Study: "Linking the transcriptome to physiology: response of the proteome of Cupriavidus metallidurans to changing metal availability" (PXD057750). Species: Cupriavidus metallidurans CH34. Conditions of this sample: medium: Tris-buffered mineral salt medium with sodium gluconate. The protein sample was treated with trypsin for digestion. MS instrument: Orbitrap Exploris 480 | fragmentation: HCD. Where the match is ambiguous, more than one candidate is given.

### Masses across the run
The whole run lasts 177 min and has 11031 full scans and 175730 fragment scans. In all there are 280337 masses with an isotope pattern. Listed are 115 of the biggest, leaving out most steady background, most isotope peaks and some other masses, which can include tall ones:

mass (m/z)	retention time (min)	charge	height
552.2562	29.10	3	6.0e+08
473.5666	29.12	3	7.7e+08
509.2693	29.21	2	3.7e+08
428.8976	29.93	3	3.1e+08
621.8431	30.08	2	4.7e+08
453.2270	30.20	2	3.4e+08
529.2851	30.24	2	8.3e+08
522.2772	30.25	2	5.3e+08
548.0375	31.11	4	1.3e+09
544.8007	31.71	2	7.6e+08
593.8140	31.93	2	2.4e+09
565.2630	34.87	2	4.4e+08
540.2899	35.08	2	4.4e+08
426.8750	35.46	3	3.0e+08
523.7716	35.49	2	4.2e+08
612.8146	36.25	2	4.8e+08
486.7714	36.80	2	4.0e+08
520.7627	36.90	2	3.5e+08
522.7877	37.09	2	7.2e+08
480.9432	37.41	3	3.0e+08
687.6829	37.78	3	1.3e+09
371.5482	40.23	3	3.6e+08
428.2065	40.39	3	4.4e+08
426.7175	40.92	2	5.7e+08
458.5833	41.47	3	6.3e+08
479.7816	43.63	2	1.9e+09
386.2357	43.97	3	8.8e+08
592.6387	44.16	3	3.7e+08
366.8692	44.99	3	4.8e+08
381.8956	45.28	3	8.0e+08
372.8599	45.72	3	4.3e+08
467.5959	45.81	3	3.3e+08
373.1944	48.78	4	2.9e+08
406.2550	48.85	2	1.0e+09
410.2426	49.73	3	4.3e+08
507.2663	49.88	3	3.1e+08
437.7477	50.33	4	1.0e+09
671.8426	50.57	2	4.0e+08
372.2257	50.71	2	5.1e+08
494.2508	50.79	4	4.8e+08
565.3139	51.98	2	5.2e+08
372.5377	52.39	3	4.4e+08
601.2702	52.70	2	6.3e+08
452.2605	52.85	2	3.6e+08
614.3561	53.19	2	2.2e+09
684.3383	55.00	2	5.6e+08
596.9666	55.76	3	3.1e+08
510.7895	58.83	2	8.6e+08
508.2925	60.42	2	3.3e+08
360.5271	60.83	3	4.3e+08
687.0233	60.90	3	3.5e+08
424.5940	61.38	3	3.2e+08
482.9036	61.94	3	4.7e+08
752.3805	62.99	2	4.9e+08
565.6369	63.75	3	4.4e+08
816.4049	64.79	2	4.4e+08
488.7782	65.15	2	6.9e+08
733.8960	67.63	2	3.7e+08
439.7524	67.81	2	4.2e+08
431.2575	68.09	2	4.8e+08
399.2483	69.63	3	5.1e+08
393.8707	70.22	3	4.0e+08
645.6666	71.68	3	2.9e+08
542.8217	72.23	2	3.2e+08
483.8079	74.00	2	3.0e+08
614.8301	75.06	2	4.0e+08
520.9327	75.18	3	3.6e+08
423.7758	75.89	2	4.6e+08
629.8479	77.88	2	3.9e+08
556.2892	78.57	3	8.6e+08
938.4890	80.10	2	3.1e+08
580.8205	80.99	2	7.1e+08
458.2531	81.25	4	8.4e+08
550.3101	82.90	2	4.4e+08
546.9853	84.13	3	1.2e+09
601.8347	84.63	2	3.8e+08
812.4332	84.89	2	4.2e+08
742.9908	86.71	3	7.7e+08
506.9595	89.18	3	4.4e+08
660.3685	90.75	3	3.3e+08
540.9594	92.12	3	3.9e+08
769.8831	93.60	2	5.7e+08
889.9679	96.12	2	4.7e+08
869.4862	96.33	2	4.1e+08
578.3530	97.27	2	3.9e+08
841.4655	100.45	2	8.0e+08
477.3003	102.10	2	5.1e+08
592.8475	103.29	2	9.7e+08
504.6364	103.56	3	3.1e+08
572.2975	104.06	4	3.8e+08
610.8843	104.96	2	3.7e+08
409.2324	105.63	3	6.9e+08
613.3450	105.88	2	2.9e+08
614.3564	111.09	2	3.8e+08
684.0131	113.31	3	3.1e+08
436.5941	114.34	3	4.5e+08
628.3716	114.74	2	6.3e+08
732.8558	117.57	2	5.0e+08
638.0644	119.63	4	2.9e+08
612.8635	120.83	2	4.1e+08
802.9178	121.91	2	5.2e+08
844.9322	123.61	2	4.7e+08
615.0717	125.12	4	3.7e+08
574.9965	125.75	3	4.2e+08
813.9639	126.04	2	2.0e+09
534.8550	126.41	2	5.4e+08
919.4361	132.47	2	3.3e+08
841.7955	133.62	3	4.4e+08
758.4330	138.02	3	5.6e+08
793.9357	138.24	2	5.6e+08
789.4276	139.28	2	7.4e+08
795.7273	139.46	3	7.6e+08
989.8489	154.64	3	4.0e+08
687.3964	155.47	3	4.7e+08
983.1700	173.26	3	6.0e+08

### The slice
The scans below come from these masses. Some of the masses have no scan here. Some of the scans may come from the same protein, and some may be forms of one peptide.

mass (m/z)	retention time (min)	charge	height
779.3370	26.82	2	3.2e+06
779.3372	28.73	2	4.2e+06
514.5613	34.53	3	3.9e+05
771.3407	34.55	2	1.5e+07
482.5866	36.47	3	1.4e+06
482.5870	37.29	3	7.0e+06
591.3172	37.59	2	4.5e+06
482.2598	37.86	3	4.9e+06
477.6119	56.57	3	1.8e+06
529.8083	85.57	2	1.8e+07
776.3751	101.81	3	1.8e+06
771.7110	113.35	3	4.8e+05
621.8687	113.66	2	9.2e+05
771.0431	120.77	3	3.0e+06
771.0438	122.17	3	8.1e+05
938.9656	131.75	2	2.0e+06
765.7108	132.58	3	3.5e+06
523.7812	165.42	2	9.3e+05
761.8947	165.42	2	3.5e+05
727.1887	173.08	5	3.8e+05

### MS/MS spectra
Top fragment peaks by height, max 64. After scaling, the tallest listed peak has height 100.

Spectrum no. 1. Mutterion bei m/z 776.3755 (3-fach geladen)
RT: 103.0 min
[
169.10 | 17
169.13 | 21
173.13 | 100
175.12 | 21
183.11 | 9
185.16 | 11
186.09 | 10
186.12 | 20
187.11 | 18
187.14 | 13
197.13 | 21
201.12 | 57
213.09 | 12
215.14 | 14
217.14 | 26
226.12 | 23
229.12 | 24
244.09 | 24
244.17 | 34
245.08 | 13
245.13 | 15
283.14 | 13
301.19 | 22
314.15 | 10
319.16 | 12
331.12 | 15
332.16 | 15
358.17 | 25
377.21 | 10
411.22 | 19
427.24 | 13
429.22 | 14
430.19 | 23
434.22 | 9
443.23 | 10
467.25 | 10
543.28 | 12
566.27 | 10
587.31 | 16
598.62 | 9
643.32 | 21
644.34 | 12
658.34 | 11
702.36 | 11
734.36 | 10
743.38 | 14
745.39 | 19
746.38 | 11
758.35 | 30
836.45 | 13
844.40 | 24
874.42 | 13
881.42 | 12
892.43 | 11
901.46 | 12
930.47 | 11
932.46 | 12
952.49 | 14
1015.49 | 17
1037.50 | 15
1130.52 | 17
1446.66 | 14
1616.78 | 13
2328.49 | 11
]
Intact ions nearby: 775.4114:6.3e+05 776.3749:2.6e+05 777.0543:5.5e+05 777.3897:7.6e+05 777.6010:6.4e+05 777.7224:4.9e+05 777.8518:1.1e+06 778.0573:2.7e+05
Fragment matches: y2 = 244.17, y7 = 587.31, y8 = 644.34, y9 = 745.39, y10 = 874.42, y11 = 1037.50, b2 = 245.13, b3 = 332.16, b3-H2O = 314.15, b4-H2O = 427.24, a2 = 217.14
Hits:
- MLSIVPLM[+15.9949]AGGGM[+15.9949]YETGAGGSAPK, 0.90

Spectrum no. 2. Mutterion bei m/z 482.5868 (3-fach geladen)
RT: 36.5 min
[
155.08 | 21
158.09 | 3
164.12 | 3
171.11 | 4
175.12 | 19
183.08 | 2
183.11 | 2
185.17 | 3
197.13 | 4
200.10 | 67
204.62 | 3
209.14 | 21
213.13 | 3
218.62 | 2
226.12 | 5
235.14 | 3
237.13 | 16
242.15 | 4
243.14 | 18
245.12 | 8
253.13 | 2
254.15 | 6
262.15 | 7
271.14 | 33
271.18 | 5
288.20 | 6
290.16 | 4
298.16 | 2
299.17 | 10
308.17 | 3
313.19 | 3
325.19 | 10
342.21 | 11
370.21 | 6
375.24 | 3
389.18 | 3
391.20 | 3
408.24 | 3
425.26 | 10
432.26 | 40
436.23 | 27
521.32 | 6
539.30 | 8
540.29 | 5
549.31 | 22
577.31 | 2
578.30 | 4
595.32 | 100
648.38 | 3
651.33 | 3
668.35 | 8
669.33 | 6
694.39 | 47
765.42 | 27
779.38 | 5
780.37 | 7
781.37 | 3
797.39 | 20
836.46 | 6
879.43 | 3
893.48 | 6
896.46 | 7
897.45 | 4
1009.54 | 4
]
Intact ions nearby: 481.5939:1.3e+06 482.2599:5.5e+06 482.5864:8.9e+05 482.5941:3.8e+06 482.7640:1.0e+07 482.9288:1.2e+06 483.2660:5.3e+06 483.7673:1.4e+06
Fragment matches: y1 = 175.12, y2 = 288.20, y3 = 425.26, y3++ = 213.13, y4 = 539.30, y5 = 668.35, y6 = 797.39, y7 = 896.46, y8 = 1009.54, b2 = 237.13, b3 = 308.17, b4 = 436.23, b4++ = 218.62, b5 = 549.31, b6 = 648.38, y1-NH3 = 158.09, y2-NH3 = 271.18, y3-NH3 = 408.24, y3-NH3++ = 204.62, y6-H2O = 779.38, y7-NH3 = 879.43, b3-H2O = 290.16, a2 = 209.14, a5 = 521.32, VAQ internal = 299.17, AQL internal = 313.19
Hits:
- HVAQLVEENHLR with an M+1 precursor, 0.85

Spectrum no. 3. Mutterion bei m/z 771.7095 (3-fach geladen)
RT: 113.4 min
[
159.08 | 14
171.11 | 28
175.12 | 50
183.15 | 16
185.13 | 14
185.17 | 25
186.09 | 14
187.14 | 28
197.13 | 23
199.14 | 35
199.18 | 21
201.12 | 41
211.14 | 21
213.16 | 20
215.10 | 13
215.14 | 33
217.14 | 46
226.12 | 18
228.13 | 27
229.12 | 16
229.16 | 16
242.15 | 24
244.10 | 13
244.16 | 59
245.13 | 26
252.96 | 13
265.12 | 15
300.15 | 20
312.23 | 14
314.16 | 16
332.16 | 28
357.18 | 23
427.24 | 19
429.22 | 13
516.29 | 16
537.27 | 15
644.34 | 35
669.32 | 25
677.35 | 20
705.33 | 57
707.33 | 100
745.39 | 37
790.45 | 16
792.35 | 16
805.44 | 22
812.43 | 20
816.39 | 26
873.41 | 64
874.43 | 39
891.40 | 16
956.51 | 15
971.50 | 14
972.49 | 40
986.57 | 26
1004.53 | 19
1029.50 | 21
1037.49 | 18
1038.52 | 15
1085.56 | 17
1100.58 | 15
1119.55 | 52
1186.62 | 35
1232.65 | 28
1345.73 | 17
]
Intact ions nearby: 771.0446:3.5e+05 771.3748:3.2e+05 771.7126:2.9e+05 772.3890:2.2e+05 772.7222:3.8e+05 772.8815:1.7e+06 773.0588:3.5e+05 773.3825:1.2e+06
Fragment matches: y2 = 244.16, y6 = 516.29, y8 = 644.34, y9 = 745.39, y10 = 874.43, y11 = 1037.49, b2 = 245.13, b3 = 332.16, b9 = 956.51, b3-H2O = 314.16, b4-H2O = 427.24, a2 = 217.14, AGG internal = 186.09
Hits:
- MLSIVPLMAGGGM[+15.9949]YETGAGGSAPK with an M+2 precursor, 0.60
- MLSIVPLM[+15.9949]AGGGMYETGAGGSAPK with an M+2 precursor, 0.30
Localization is not certain.

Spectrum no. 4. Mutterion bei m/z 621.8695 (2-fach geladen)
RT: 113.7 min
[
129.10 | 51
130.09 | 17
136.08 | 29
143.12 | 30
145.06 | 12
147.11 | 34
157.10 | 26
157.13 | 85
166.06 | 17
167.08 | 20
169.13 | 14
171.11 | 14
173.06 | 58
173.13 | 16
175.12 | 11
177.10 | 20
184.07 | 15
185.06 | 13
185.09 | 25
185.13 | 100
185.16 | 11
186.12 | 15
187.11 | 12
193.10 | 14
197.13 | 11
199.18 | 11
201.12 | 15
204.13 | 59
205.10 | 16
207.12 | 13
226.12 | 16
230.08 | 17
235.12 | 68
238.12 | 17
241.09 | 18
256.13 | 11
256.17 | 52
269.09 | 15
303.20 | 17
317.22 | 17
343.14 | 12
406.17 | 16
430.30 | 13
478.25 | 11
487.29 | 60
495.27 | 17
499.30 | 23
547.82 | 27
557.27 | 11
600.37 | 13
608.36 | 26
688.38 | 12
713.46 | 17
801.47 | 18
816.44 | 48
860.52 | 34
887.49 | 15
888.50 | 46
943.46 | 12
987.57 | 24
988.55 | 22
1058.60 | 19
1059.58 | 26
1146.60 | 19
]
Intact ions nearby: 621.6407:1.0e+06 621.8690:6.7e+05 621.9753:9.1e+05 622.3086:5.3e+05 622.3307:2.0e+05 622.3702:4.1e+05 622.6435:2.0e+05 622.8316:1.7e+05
Fragment matches: y1 = 147.11, y3 = 317.22, y4 = 430.30, y6 = 688.38, y7 = 801.47, y8 = 888.50, y9 = 987.57, y10 = 1058.60, b2 = 185.13, b3 = 256.17, y1-H2O = 129.10, y1-NH3 = 130.09, a2 = 157.13
Hits:
- ALAVSLEELGIK, 0.95

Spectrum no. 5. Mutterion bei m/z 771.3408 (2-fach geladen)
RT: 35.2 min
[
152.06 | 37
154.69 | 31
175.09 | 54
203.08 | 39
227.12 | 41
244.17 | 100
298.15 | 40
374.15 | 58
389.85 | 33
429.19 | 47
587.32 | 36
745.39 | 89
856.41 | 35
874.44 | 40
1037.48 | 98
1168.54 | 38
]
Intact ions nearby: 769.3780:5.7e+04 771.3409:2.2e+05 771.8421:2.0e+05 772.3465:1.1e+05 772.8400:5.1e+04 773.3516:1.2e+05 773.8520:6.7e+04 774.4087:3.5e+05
Against scan 1, the neutral mass is about 785.44 Da lighter. The peaks in common include scan 1's y2, y7, y9 and y11.
Fragment matches: y2 = 244.17, y7 = 587.32, y9 = 745.39, y10 = 874.44, y11 = 1037.48, y12 = 1168.54, b2 = 203.08, b5 = 374.15, y10-H2O = 856.41, a2 = 175.09
Hits:
- MAGGGMYETGAGGSAPK, 0.90

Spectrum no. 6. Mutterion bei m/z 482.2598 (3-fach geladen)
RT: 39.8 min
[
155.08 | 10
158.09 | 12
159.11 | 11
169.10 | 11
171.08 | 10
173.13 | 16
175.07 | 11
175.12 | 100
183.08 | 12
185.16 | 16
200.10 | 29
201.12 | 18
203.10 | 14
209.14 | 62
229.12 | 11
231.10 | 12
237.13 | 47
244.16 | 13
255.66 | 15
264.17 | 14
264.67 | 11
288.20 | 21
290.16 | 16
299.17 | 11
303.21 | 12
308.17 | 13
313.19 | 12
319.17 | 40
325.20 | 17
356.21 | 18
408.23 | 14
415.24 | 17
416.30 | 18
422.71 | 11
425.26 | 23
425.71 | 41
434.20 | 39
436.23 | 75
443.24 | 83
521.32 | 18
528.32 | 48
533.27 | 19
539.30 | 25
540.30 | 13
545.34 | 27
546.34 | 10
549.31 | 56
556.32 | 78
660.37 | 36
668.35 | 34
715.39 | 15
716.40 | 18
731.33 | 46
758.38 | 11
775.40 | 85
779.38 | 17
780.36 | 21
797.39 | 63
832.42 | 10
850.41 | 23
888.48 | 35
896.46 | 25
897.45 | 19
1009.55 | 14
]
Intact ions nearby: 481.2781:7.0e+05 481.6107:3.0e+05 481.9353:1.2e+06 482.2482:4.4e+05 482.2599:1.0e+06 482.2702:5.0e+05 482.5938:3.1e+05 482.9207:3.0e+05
Fragment matches: y1 = 175.12, y2 = 288.20, y3 = 425.26, y4 = 539.30, y5 = 668.35, y6 = 797.39, y7 = 896.46, y8 = 1009.55, b2 = 237.13, b3 = 308.17, b4 = 436.23, b5 = 549.31, y1-NH3 = 158.09, y3-NH3 = 408.23, y6-H2O = 779.38, y6-NH3 = 780.36, b3-H2O = 290.16, a2 = 209.14, a5 = 521.32, VAQ internal = 299.17, AQL internal = 313.19
Hits:
- HVAQLVEENHLR, 0.99
Likely interfering peptide: RAQSIIDDELKR, 3+, precursor 481.94. Ions: y2 = 303.21, b3 = 356.21, y3 = 416.30, b4 = 443.24, y4 = 545.34, b5 = 556.32, y5 = 660.37, y6 = 775.40, y7 = 888.48

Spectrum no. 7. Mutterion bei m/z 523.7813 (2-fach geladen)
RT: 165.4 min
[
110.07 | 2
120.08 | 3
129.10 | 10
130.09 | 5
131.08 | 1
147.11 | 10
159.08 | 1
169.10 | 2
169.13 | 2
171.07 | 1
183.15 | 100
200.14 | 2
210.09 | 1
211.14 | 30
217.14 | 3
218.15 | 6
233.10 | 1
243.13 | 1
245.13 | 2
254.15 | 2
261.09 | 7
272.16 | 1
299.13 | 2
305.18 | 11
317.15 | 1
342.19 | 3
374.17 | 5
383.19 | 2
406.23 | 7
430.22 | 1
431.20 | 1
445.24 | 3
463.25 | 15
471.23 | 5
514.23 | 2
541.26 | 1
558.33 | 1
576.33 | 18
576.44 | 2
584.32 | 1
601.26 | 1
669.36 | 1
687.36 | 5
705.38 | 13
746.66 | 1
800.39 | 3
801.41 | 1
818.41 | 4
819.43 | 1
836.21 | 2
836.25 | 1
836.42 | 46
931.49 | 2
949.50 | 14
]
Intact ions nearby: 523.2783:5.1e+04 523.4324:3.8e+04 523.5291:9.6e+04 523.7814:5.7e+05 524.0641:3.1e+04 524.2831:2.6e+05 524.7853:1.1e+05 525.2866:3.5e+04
Fragment matches: y1 = 147.11, y2 = 218.15, y3 = 305.18, y4 = 406.23, y5 = 463.25, y6 = 576.33, y7 = 705.38, y8 = 836.42, y9 = 949.50, b2 = 211.14, b3 = 342.19, b4 = 471.23, y1-H2O = 129.10, y1-NH3 = 130.09, y2-H2O = 200.14, y5-H2O = 445.24, y7-H2O = 687.36, y8-H2O = 818.41, y9-H2O = 931.49, a2 = 183.15, GT-CO internal = 131.08, GT internal = 159.08, IM-CO internal = 217.14, ME-CO internal = 233.10, EL internal = 243.13, IM internal = 245.13, LGT-H2O internal = 254.15, ME internal = 261.09, LGT internal = 272.16, GTSA internal = 317.15, IME internal = 374.17, MELG internal = 431.20
Hits:
- PIMELGTSAK, 0.99

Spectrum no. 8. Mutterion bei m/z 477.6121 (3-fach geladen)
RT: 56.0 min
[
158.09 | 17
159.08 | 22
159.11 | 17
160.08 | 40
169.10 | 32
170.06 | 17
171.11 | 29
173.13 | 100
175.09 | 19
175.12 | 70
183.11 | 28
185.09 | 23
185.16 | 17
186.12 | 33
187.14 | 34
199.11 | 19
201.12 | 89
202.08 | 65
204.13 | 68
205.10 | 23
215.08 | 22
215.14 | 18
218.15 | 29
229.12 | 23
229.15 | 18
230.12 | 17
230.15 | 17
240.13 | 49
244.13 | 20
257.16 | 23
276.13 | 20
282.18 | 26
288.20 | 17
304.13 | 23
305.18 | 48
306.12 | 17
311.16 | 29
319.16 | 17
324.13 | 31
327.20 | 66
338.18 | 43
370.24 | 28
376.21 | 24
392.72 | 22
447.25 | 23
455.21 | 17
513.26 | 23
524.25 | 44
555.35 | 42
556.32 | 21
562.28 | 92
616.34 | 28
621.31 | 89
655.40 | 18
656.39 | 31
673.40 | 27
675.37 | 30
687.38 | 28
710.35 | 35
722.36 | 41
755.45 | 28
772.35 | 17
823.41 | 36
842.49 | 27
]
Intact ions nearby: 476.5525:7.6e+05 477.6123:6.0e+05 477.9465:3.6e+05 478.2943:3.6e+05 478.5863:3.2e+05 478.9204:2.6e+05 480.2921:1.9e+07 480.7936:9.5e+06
Fragment matches: y2 = 204.13, y3 = 305.18, y4 = 376.21, y5 = 447.25, y6 = 562.28, y7 = 675.37, y7++ = 338.18, b2 = 257.16, b3 = 370.24, b6 = 655.40, y2-H2O = 186.12, b2-NH3 = 240.13, AAT internal = 244.13
Hits:
- AK[+57.0215]ILATTLDAATGK, 0.45
- [+57.0215]-AKILATTLDAATGK, 0.25
Localization is not certain.

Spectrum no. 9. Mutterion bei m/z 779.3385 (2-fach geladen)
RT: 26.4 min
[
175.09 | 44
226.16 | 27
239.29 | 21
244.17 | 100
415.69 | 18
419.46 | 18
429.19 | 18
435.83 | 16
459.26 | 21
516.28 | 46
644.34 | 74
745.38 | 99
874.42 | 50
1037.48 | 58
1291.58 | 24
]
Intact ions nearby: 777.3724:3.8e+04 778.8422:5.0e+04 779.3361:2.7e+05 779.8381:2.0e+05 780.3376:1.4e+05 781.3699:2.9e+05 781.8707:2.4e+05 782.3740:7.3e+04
Compared with scan 5, this peptide measures about 16.00 Da heavier. Recurring here: that scan's y2, y9, y10 and y11.
Fragment matches: y2 = 244.17, y5 = 459.26, y6 = 516.28, y8 = 644.34, y9 = 745.38, y10 = 874.42, y11 = 1037.48, y2-H2O = 226.16
Hits:
- M[+15.9949]AGGGMYETGAGGSAPK, 0.50
- MAGGGM[+15.9949]YETGAGGSAPK, 0.40
Localization is not certain.

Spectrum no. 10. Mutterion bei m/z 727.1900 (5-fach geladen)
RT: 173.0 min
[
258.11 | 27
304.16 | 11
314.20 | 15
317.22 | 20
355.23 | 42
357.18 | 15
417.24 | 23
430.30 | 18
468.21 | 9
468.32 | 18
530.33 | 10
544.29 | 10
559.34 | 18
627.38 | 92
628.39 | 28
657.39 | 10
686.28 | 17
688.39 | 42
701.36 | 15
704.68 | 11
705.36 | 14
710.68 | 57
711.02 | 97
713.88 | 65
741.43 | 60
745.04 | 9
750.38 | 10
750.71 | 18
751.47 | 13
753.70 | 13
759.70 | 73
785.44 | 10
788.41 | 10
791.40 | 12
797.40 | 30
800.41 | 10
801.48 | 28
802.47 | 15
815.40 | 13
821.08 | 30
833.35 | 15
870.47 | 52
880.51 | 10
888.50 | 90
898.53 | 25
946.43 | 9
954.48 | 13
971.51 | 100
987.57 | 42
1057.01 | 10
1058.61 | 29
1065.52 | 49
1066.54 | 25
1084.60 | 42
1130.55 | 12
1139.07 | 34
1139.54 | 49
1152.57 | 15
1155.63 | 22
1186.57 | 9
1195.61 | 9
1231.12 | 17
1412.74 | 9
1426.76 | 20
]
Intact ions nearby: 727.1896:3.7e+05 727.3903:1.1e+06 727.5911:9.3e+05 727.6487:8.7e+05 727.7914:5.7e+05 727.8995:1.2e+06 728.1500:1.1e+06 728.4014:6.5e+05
Fragment matches: y3 = 317.22, y4 = 430.30, y5 = 559.34, y6 = 688.39, y7 = 801.48, y8 = 888.50, y9 = 987.57, y10 = 1058.61, b12 = 1426.76, b12++ = 713.88, b18++ = 1065.52, b18+++ = 710.68, b19++ = 1139.07, b19+++ = 759.70, b20++ = 1195.61, b20+++ = 797.40, b21++ = 1231.12, b21+++ = 821.08, b18-NH3++ = 1057.01, b19-NH3++ = 1130.55, ALAV internal = 355.23, b18+++ M+1 = 711.02
Hits:
- HVAQLVEENHLRW[+15.9949]DSLGEFLALAVSLEELGIK, 0.35

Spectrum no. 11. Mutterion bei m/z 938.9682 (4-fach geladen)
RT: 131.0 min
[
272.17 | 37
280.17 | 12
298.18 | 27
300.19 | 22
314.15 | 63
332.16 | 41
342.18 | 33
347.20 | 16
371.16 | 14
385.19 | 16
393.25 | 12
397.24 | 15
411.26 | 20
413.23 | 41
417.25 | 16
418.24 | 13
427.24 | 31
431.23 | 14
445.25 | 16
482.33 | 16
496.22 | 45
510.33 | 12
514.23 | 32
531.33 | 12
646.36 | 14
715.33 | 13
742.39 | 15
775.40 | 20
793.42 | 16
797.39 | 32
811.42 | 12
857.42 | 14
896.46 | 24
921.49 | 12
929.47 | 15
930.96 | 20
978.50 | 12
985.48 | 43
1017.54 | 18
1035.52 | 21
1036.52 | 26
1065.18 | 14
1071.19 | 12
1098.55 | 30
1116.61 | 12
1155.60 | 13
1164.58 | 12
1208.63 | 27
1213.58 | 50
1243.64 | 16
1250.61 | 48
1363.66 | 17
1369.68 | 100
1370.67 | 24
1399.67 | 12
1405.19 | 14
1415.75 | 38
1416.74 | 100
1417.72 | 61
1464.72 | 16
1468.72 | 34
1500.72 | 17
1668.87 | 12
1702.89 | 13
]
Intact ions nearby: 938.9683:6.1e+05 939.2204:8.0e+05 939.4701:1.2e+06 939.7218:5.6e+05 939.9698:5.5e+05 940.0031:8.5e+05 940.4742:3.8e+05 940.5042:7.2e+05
Fragment matches: y6 = 797.39, y7 = 896.46, y10 = 1208.63, b3 = 332.16, b4 = 445.25, b3-H2O = 314.15, b4-H2O = 427.24, b28-H2O++ = 1363.66, a4 = 417.25
Hits:
- MLSIVPLM[+15.9949]AGGGM[+15.9949]YETGAGGSAPKHVAQLVEENHLR, 0.60

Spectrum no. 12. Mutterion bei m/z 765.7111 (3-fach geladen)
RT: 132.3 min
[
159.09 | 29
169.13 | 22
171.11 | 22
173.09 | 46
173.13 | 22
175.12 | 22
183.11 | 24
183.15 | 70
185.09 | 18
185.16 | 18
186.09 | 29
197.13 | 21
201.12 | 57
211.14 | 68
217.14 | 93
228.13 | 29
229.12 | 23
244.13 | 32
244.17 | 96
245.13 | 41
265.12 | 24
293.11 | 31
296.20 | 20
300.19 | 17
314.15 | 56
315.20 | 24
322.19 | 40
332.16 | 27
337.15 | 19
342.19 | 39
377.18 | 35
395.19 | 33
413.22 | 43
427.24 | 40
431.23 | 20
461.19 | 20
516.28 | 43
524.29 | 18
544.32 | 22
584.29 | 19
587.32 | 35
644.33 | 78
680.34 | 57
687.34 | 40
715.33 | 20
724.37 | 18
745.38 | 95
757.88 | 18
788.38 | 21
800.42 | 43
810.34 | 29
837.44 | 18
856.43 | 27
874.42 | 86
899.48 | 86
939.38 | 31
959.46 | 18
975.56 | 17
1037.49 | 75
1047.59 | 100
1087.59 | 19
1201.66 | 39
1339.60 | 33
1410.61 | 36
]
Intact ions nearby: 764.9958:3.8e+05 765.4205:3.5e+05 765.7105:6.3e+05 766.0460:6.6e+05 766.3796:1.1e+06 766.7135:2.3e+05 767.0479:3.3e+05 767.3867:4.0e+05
Against scan 1, this peptide measures about 31.99 Da lighter. The peaks in common include scan 1's b2, b3, y2, y7, y8, y9, y10 and y11.
Fragment matches: y2 = 244.17, y3 = 315.20, y6 = 516.28, y7 = 587.32, y8 = 644.33, y9 = 745.38, y10 = 874.42, y11 = 1037.49, y15 = 1339.60, y16 = 1410.61, b2 = 245.13, b3 = 332.16, b5 = 544.32, y10-H2O = 856.43, b3-H2O = 314.15, b4-H2O = 427.24, a2 = 217.14, AGG internal = 186.09, SIV internal = 300.19, PLM internal = 342.19, PLMA internal = 413.22
Hits:
- MLSIVPLMAGGGMYETGAGGSAPK, 0.98

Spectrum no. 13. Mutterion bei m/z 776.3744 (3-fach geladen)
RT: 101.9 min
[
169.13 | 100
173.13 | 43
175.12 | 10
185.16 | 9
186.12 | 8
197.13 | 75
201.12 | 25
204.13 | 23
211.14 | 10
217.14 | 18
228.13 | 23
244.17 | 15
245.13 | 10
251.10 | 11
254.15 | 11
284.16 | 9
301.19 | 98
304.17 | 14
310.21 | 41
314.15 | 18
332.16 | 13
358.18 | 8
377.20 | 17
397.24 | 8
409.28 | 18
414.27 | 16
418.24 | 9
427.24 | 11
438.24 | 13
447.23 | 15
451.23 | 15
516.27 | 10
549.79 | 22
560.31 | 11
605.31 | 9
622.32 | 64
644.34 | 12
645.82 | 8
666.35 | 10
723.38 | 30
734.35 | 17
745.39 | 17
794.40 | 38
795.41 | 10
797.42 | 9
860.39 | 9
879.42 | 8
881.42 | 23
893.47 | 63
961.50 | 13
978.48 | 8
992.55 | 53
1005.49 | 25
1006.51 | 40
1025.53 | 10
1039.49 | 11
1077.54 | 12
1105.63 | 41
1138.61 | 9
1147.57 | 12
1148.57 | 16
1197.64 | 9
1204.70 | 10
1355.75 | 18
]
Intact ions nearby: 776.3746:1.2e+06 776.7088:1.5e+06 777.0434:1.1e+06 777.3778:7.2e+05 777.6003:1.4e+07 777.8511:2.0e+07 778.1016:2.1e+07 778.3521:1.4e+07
The same precursor as scan 1. Recurring here: that scan's b2, b3, y2, y8 and y9.
Fragment matches: y2 = 244.17, y6 = 516.27, y8 = 644.34, y9 = 745.39, b2 = 245.13, b3 = 332.16, b3-H2O = 314.15, b4-H2O = 427.24, a2 = 217.14, a3 = 304.17
Hits:
- MLSIVPLM[+15.9949]AGGGM[+15.9949]YETGAGGSAPK, 0.90

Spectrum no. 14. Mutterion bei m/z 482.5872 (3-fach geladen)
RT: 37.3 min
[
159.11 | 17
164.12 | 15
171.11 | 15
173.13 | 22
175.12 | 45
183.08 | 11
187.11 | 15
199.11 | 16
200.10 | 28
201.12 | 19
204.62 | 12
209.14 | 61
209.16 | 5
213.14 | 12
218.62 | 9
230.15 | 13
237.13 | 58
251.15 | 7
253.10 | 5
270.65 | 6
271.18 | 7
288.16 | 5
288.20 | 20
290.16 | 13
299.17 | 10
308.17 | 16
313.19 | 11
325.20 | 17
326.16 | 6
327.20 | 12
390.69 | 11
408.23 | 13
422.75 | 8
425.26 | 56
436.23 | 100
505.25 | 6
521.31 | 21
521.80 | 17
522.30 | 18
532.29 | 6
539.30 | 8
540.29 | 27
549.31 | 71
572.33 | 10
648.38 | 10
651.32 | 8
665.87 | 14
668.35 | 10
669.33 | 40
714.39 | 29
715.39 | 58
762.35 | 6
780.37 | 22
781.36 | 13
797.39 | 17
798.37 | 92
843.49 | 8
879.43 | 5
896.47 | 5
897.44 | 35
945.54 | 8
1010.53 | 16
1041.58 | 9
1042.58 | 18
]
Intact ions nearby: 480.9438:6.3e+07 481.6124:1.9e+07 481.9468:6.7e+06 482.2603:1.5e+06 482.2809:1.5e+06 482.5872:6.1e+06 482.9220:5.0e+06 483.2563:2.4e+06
Against scan 6, this peptide measures about 0.98 Da heavier. The peaks in common include that scan's b2, b3, b4, b5, y1, y2 and y3. Moved by the same mass: scan 6's y4 to 540.29, y5 to 669.33, y6 to 798.37, y7 to 897.44, y8 to 1010.53.
Fragment matches: y1 = 175.12, y2 = 288.20, y3 = 425.26, y3++ = 213.14, y4 = 540.29, y4++ = 270.65, y5 = 669.33, y6 = 798.37, y7 = 897.44, y8 = 1010.53, b2 = 237.13, b3 = 308.17, b4 = 436.23, b4++ = 218.62, b5 = 549.31, b6 = 648.38, y2-NH3 = 271.18, y3-NH3 = 408.23, y3-NH3++ = 204.62, y5-H2O = 651.32, y5-H2O++ = 326.16, y6-H2O = 780.37, y6-H2O++ = 390.69, y7-H2O = 879.43, b3-H2O = 290.16, b5-NH3 = 532.29, a2 = 209.14, VA internal = 171.11, AQ internal = 200.10, HL internal = 251.15, N[+0.9840]H internal = 253.10, VAQ internal = 299.17, AQL internal = 313.19
Hits:
- HVAQLVEEN[+0.9840]HLR, 0.99

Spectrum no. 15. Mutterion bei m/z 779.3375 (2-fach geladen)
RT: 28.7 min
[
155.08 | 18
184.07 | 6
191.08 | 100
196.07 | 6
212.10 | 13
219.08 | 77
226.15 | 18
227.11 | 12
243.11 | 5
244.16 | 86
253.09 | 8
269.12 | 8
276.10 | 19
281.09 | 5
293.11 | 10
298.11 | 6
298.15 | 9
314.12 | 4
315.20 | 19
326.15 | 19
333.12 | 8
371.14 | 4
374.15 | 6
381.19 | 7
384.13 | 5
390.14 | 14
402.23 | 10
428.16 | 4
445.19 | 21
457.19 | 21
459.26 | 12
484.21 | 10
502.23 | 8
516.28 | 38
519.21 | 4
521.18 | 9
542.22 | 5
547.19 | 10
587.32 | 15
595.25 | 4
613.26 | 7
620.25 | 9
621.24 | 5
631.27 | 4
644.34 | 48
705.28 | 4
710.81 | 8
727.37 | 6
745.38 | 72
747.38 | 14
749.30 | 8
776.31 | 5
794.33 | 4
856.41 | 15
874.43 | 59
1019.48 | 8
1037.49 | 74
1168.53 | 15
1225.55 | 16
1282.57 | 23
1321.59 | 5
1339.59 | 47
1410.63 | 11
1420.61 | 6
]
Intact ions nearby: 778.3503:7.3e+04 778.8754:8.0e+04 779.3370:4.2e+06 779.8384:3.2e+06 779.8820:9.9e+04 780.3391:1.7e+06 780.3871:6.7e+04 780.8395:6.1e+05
Compared with scan 5, this peptide measures about 15.99 Da heavier. The peaks in common include scan 5's y2, y7, y9, y10, y11 and y12. Moved by the same mass: scan 5's b2 to 219.08.
Fragment matches: y2 = 244.16, y3 = 315.20, y4 = 402.23, y5 = 459.26, y6 = 516.28, y7 = 587.32, y8 = 644.34, y9 = 745.38, y10 = 874.43, y11 = 1037.49, y12 = 1168.53, y13 = 1225.55, y14 = 1282.57, y15 = 1339.59, y16 = 1410.63, b2 = 219.08, b3 = 276.10, b4 = 333.12, b6 = 521.18, y2-H2O = 226.15, y9-H2O = 727.37, y10-H2O = 856.41, y11-H2O = 1019.48, y15-H2O = 1321.59, b2-CH4SO = 155.08, b3-CH4SO = 212.10, b4-CH4SO = 269.12, b5-CH4SO = 326.15, b6-CH4SO = 457.19, b7-CH4SO = 620.25, b8-CH4SO = 749.30, a2 = 191.08, AGGG internal = 243.11, YE internal = 293.11
Hits:
- M[+15.9949]AGGGMYETGAGGSAPK, 0.99

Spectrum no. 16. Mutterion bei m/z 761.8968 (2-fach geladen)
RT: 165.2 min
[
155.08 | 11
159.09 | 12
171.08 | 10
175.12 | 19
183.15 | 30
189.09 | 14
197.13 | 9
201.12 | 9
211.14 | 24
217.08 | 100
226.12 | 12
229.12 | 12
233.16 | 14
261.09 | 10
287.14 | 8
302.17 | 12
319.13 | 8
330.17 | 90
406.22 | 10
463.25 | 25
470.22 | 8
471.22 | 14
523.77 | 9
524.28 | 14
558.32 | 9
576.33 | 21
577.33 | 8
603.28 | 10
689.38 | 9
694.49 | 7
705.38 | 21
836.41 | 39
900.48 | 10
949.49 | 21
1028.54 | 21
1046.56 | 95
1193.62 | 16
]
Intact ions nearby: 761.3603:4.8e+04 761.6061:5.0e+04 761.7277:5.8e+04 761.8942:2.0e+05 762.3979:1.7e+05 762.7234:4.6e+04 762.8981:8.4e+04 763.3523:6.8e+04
Against scan 7, the neutral mass is about 476.23 Da heavier. The two peak together, so the shorter may have broken off the longer in the ion source. Shared peaks include scan 7's y5, y6, y7, y8 and y9.
Fragment matches: y5 = 463.25, y6 = 576.33, y7 = 705.38, y8 = 836.41, y9 = 949.49, y10 = 1046.56, y10++ = 523.77, y11 = 1193.62, b2 = 217.08, b3 = 330.17, y2-NH3 = 201.12, y6-H2O = 558.32, y10-H2O = 1028.54, a2 = 189.09, a3 = 302.17, PI-CO internal = 183.15, PI internal = 211.14, DL internal = 229.12, ME internal = 261.09, PIME internal = 471.22
Hits:
- TDLFPIMELGTSAK, 0.99

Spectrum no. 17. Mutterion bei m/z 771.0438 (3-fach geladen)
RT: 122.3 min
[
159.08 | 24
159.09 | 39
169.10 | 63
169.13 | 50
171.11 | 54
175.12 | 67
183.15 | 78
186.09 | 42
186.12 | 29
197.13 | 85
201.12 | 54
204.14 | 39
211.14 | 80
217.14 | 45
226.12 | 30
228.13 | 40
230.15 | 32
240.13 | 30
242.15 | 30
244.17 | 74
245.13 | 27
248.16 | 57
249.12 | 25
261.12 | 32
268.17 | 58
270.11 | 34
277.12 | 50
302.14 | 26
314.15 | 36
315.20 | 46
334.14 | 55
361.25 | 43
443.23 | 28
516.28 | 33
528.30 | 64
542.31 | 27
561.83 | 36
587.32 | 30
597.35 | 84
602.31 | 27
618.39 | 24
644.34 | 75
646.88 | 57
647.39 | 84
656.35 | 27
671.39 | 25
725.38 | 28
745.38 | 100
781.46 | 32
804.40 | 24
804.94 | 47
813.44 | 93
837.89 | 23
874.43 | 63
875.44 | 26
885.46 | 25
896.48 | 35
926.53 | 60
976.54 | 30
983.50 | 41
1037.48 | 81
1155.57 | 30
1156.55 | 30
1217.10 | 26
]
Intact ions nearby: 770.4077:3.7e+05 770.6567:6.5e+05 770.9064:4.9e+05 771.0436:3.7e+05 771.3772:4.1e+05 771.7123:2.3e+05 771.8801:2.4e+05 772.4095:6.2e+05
Fragment matches: y2 = 244.17, y3 = 315.20, y6 = 516.28, y7 = 587.32, y8 = 644.34, y9 = 745.38, y10 = 874.43, y11 = 1037.48, b2 = 245.13, b3-H2O = 314.15, a2 = 217.14, AGG internal = 186.09
Hits:
- MLSIVPLM[+15.9949]AGGGMYETGAGGSAPK, 0.35
- M[+15.9949]LSIVPLMAGGGMYETGAGGSAPK, 0.30
- MLSIVPLMAGGGM[+15.9949]YETGAGGSAPK, 0.25
Localization is not certain.

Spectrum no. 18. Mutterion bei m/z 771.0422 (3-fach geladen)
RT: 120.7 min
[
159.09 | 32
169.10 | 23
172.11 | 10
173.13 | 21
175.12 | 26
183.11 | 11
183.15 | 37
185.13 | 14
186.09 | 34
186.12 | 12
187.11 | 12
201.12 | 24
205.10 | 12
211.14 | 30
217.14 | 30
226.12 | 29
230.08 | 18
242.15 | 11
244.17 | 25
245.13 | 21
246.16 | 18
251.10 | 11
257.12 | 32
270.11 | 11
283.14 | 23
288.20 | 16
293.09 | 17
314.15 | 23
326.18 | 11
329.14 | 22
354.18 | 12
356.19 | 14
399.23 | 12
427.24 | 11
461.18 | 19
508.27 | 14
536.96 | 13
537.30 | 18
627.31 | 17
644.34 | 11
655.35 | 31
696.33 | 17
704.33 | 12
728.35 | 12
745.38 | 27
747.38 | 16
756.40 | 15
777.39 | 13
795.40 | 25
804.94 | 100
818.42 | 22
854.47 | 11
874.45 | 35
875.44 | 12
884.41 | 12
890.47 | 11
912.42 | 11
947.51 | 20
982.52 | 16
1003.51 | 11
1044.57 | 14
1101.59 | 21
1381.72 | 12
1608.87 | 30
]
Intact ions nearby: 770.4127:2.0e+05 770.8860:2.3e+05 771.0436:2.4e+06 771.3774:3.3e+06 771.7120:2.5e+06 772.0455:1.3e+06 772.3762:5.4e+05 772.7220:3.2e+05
Fragment matches: y2 = 244.17, y8 = 644.34, y9 = 745.38, y19++ = 884.41, b2 = 245.13, y8-NH3 = 627.31, y9-NH3 = 728.35, b3-H2O = 314.15, b4-H2O = 427.24, a2 = 217.14
Hits:
- MLSIVPLMAGGGM[+15.9949]YETGAGGSAPK, 0.35
- MLSIVPLM[+15.9949]AGGGMYETGAGGSAPK, 0.20
Localization is not certain.

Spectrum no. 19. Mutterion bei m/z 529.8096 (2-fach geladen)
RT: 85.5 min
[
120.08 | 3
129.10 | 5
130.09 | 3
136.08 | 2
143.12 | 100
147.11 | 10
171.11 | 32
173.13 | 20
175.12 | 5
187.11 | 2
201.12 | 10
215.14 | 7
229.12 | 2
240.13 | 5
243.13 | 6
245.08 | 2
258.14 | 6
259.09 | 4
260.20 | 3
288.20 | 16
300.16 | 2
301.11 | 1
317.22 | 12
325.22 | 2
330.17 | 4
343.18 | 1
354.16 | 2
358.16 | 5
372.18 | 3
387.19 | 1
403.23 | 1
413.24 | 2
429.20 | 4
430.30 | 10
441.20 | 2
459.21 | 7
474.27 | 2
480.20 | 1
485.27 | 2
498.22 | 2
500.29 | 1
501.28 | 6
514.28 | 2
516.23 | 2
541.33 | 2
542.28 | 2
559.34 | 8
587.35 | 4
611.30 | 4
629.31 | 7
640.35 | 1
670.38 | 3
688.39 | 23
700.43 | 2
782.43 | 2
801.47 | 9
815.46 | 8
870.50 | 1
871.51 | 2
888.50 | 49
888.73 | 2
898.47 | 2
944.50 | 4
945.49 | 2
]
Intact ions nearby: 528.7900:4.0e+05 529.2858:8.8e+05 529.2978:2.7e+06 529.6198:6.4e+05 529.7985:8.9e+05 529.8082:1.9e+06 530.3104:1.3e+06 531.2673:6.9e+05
Against scan 4, the neutral mass is about 184.12 Da lighter. Recurring here: scan 4's y1, y3, y4, y6, y7 and y8.
Fragment matches: y1 = 147.11, y2 = 260.20, y3 = 317.22, y4 = 430.30, y5 = 559.34, y6 = 688.39, y7 = 801.47, y8 = 888.50, b2 = 171.11, b3 = 258.14, b6 = 629.31, y1-H2O = 129.10, y1-NH3 = 130.09, y5-H2O = 541.33, y6-H2O = 670.38, b3-H2O = 240.13, b6-H2O = 611.30, a2 = 143.12, SL-CO internal = 173.13, VS internal = 187.11, SL internal = 201.12, LE-CO internal = 215.14, LE internal = 243.13, EE internal = 259.09, SLE internal = 330.17, LEE-H2O internal = 354.16, LEE internal = 372.18, ELGI internal = 413.24, EELG internal = 429.20, SLEE internal = 459.21
Hits:
- AVSLEELGIK, 0.99

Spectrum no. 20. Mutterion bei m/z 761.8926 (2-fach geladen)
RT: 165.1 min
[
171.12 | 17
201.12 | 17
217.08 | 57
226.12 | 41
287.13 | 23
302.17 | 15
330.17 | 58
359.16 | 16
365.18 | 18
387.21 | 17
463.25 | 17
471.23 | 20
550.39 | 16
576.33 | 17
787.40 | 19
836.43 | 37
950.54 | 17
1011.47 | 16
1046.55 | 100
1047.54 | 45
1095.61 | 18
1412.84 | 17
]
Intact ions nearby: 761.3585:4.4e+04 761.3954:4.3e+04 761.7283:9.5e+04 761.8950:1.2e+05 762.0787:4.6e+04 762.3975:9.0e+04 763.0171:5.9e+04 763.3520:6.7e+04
Same precursor as scan 16 and at about the same time. The peaks in common include scan 16's b2, b3, y5, y6, y8 and y10.
Fragment matches: y5 = 463.25, y6 = 576.33, y8 = 836.43, y10 = 1046.55, b2 = 217.08, b3 = 330.17, y2-NH3 = 201.12, a3 = 302.17
Hits:
- TDLFPIMELGTSAK, 0.90

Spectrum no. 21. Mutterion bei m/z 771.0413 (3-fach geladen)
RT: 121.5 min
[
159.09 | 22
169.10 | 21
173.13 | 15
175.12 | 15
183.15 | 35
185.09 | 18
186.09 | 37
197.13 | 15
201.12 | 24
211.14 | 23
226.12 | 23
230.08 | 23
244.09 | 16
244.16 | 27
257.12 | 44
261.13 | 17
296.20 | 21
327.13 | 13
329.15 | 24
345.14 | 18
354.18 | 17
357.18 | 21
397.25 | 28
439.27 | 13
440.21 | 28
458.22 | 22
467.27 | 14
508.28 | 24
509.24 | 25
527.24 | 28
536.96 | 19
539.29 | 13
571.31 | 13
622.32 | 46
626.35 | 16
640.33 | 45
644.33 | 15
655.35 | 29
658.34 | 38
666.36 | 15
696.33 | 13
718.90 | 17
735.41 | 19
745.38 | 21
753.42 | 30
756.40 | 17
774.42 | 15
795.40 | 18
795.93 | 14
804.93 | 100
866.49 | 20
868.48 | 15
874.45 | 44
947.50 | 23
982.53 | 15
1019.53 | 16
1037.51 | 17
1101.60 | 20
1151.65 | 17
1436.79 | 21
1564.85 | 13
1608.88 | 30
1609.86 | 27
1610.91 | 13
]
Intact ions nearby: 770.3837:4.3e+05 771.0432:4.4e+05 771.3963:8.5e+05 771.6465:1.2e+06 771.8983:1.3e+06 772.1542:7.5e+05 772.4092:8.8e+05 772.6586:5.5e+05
Fragment matches: y2 = 244.16, y8 = 644.33, y9 = 745.38, b2 = 261.13, b2-CH4SO = 197.13, b4-CH4SO = 397.25
Hits:
- M[+15.9949]LSIVPLMAGGGMYETGAGGSAPK, 0.25
- MLSIVPLMAGGGM[+15.9949]YETGAGGSAPK, 0.20
- MLSIVPLM[+15.9949]AGGGMYETGAGGSAPK, 0.10
Localization is not certain.

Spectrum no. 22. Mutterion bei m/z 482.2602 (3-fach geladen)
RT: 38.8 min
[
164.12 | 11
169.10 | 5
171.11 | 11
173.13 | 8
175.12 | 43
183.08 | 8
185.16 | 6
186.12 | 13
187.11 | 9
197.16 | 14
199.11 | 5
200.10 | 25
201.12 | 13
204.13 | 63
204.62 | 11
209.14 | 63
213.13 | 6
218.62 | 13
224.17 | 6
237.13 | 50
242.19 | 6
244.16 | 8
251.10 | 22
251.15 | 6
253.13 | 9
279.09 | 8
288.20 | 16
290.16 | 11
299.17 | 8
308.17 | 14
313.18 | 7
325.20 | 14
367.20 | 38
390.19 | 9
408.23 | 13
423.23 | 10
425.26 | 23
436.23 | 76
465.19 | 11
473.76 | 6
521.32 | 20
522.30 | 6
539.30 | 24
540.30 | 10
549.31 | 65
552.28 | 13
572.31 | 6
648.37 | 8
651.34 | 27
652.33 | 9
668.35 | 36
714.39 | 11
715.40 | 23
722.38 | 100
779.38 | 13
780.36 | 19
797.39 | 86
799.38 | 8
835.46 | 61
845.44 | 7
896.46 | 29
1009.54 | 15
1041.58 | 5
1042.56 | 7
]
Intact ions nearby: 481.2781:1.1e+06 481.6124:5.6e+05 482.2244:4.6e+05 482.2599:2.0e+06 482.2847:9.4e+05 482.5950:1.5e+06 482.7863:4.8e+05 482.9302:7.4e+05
The same precursor as scan 6. The peaks in common include that scan's y1, y2, y3, y4, y5, y6, y7 and y8.
Fragment matches: y1 = 175.12, y2 = 288.20, y3 = 425.26, y3++ = 213.13, y4 = 539.30, y5 = 668.35, y6 = 797.39, y7 = 896.46, y8 = 1009.54, b2 = 237.13, b3 = 308.17, b4 = 436.23, b4++ = 218.62, b5 = 549.31, y3-NH3 = 408.23, y3-NH3++ = 204.62, y6-H2O = 779.38, y6-NH3 = 780.36, y6-H2O++ = 390.19, b3-H2O = 290.16, a2 = 209.14, a5 = 521.32, VA internal = 171.11, AQ internal = 200.10, HL internal = 251.15, VAQ internal = 299.17
Hits:
- HVAQLVEENHLR, 0.99
Likely interfering peptide: KLAVETFR, 2+, precursor 482.28. Ions: b2 = 242.19, y3 = 423.23, y4 = 552.28, y6 = 722.38, y7 = 835.46

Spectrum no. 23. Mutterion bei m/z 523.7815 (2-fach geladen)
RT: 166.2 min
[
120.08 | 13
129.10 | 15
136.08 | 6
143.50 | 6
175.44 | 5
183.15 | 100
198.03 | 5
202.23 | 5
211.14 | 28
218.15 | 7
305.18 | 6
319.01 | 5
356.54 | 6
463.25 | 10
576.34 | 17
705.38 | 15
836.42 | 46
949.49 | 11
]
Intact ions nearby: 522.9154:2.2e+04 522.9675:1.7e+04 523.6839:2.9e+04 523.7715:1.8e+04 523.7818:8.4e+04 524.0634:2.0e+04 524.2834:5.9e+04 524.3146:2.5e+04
Same precursor as scan 7. Shared peaks include that scan's b2, y2, y3, y5, y6, y7 and y8.
Fragment matches: y2 = 218.15, y3 = 305.18, y5 = 463.25, y6 = 576.34, y7 = 705.38, y8 = 836.42, b2 = 211.14, y1-H2O = 129.10, a2 = 183.15
Hits:
- PIMELGTSAK, 0.99

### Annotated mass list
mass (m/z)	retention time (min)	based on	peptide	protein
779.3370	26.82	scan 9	M[+15.9949]AGGGMYETGAGGSAPK (site uncertain)	icdA
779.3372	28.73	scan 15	M[+15.9949]AGGGMYETGAGGSAPK	icdA
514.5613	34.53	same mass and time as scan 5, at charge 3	MAGGGMYETGAGGSAPK	icdA
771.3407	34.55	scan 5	MAGGGMYETGAGGSAPK	icdA
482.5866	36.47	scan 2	HVAQLVEENHLR with an M+1 precursor	icdA
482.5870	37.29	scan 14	HVAQLVEEN[+0.9840]HLR	icdA
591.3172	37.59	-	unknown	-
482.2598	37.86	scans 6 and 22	HVAQLVEENHLR	icdA
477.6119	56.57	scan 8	AK[+57.0215]ILATTLDAATGK (only a guess)	icdA, if the peptide is right
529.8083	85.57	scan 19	AVSLEELGIK	icdA
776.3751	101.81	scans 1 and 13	MLSIVPLM[+15.9949]AGGGM[+15.9949]YETGAGGSAPK	icdA
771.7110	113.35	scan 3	MLSIVPLMAGGGM[+15.9949]YETGAGGSAPK with an M+2 precursor (site uncertain)	icdA
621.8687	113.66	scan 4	ALAVSLEELGIK	icdA
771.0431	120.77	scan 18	MLSIVPLMAGGGM[+15.9949]YETGAGGSAPK (only a guess)	icdA, if the peptide is right
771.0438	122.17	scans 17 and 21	MLSIVPLM[+15.9949]AGGGMYETGAGGSAPK (site uncertain)	icdA
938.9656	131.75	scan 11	MLSIVPLM[+15.9949]AGGGM[+15.9949]YETGAGGSAPKHVAQLVEENHLR (uncertain)	icdA, if the peptide is right
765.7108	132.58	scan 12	MLSIVPLMAGGGMYETGAGGSAPK	icdA
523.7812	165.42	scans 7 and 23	PIMELGTSAK	icdA
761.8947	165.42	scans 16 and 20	TDLFPIMELGTSAK	icdA
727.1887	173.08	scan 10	HVAQLVEENHLRW[+15.9949]DSLGEFLALAVSLEELGIK (only a guess)	icdA, if the peptide is right

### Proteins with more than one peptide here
- Scans 1, 2, 3, 4, 5, 6, 7, 9, 12, 13, 14, 15, 16, 17, 19, 20, 22 and 23: 7 peptides of Isocitrate dehydrogenase [NADP] (icdA, Q1LGX5). These scans cover residues 556-605 and 614-625 of its 747 residues. Scans 8, 10, 11, 18 and 21 may belong here too.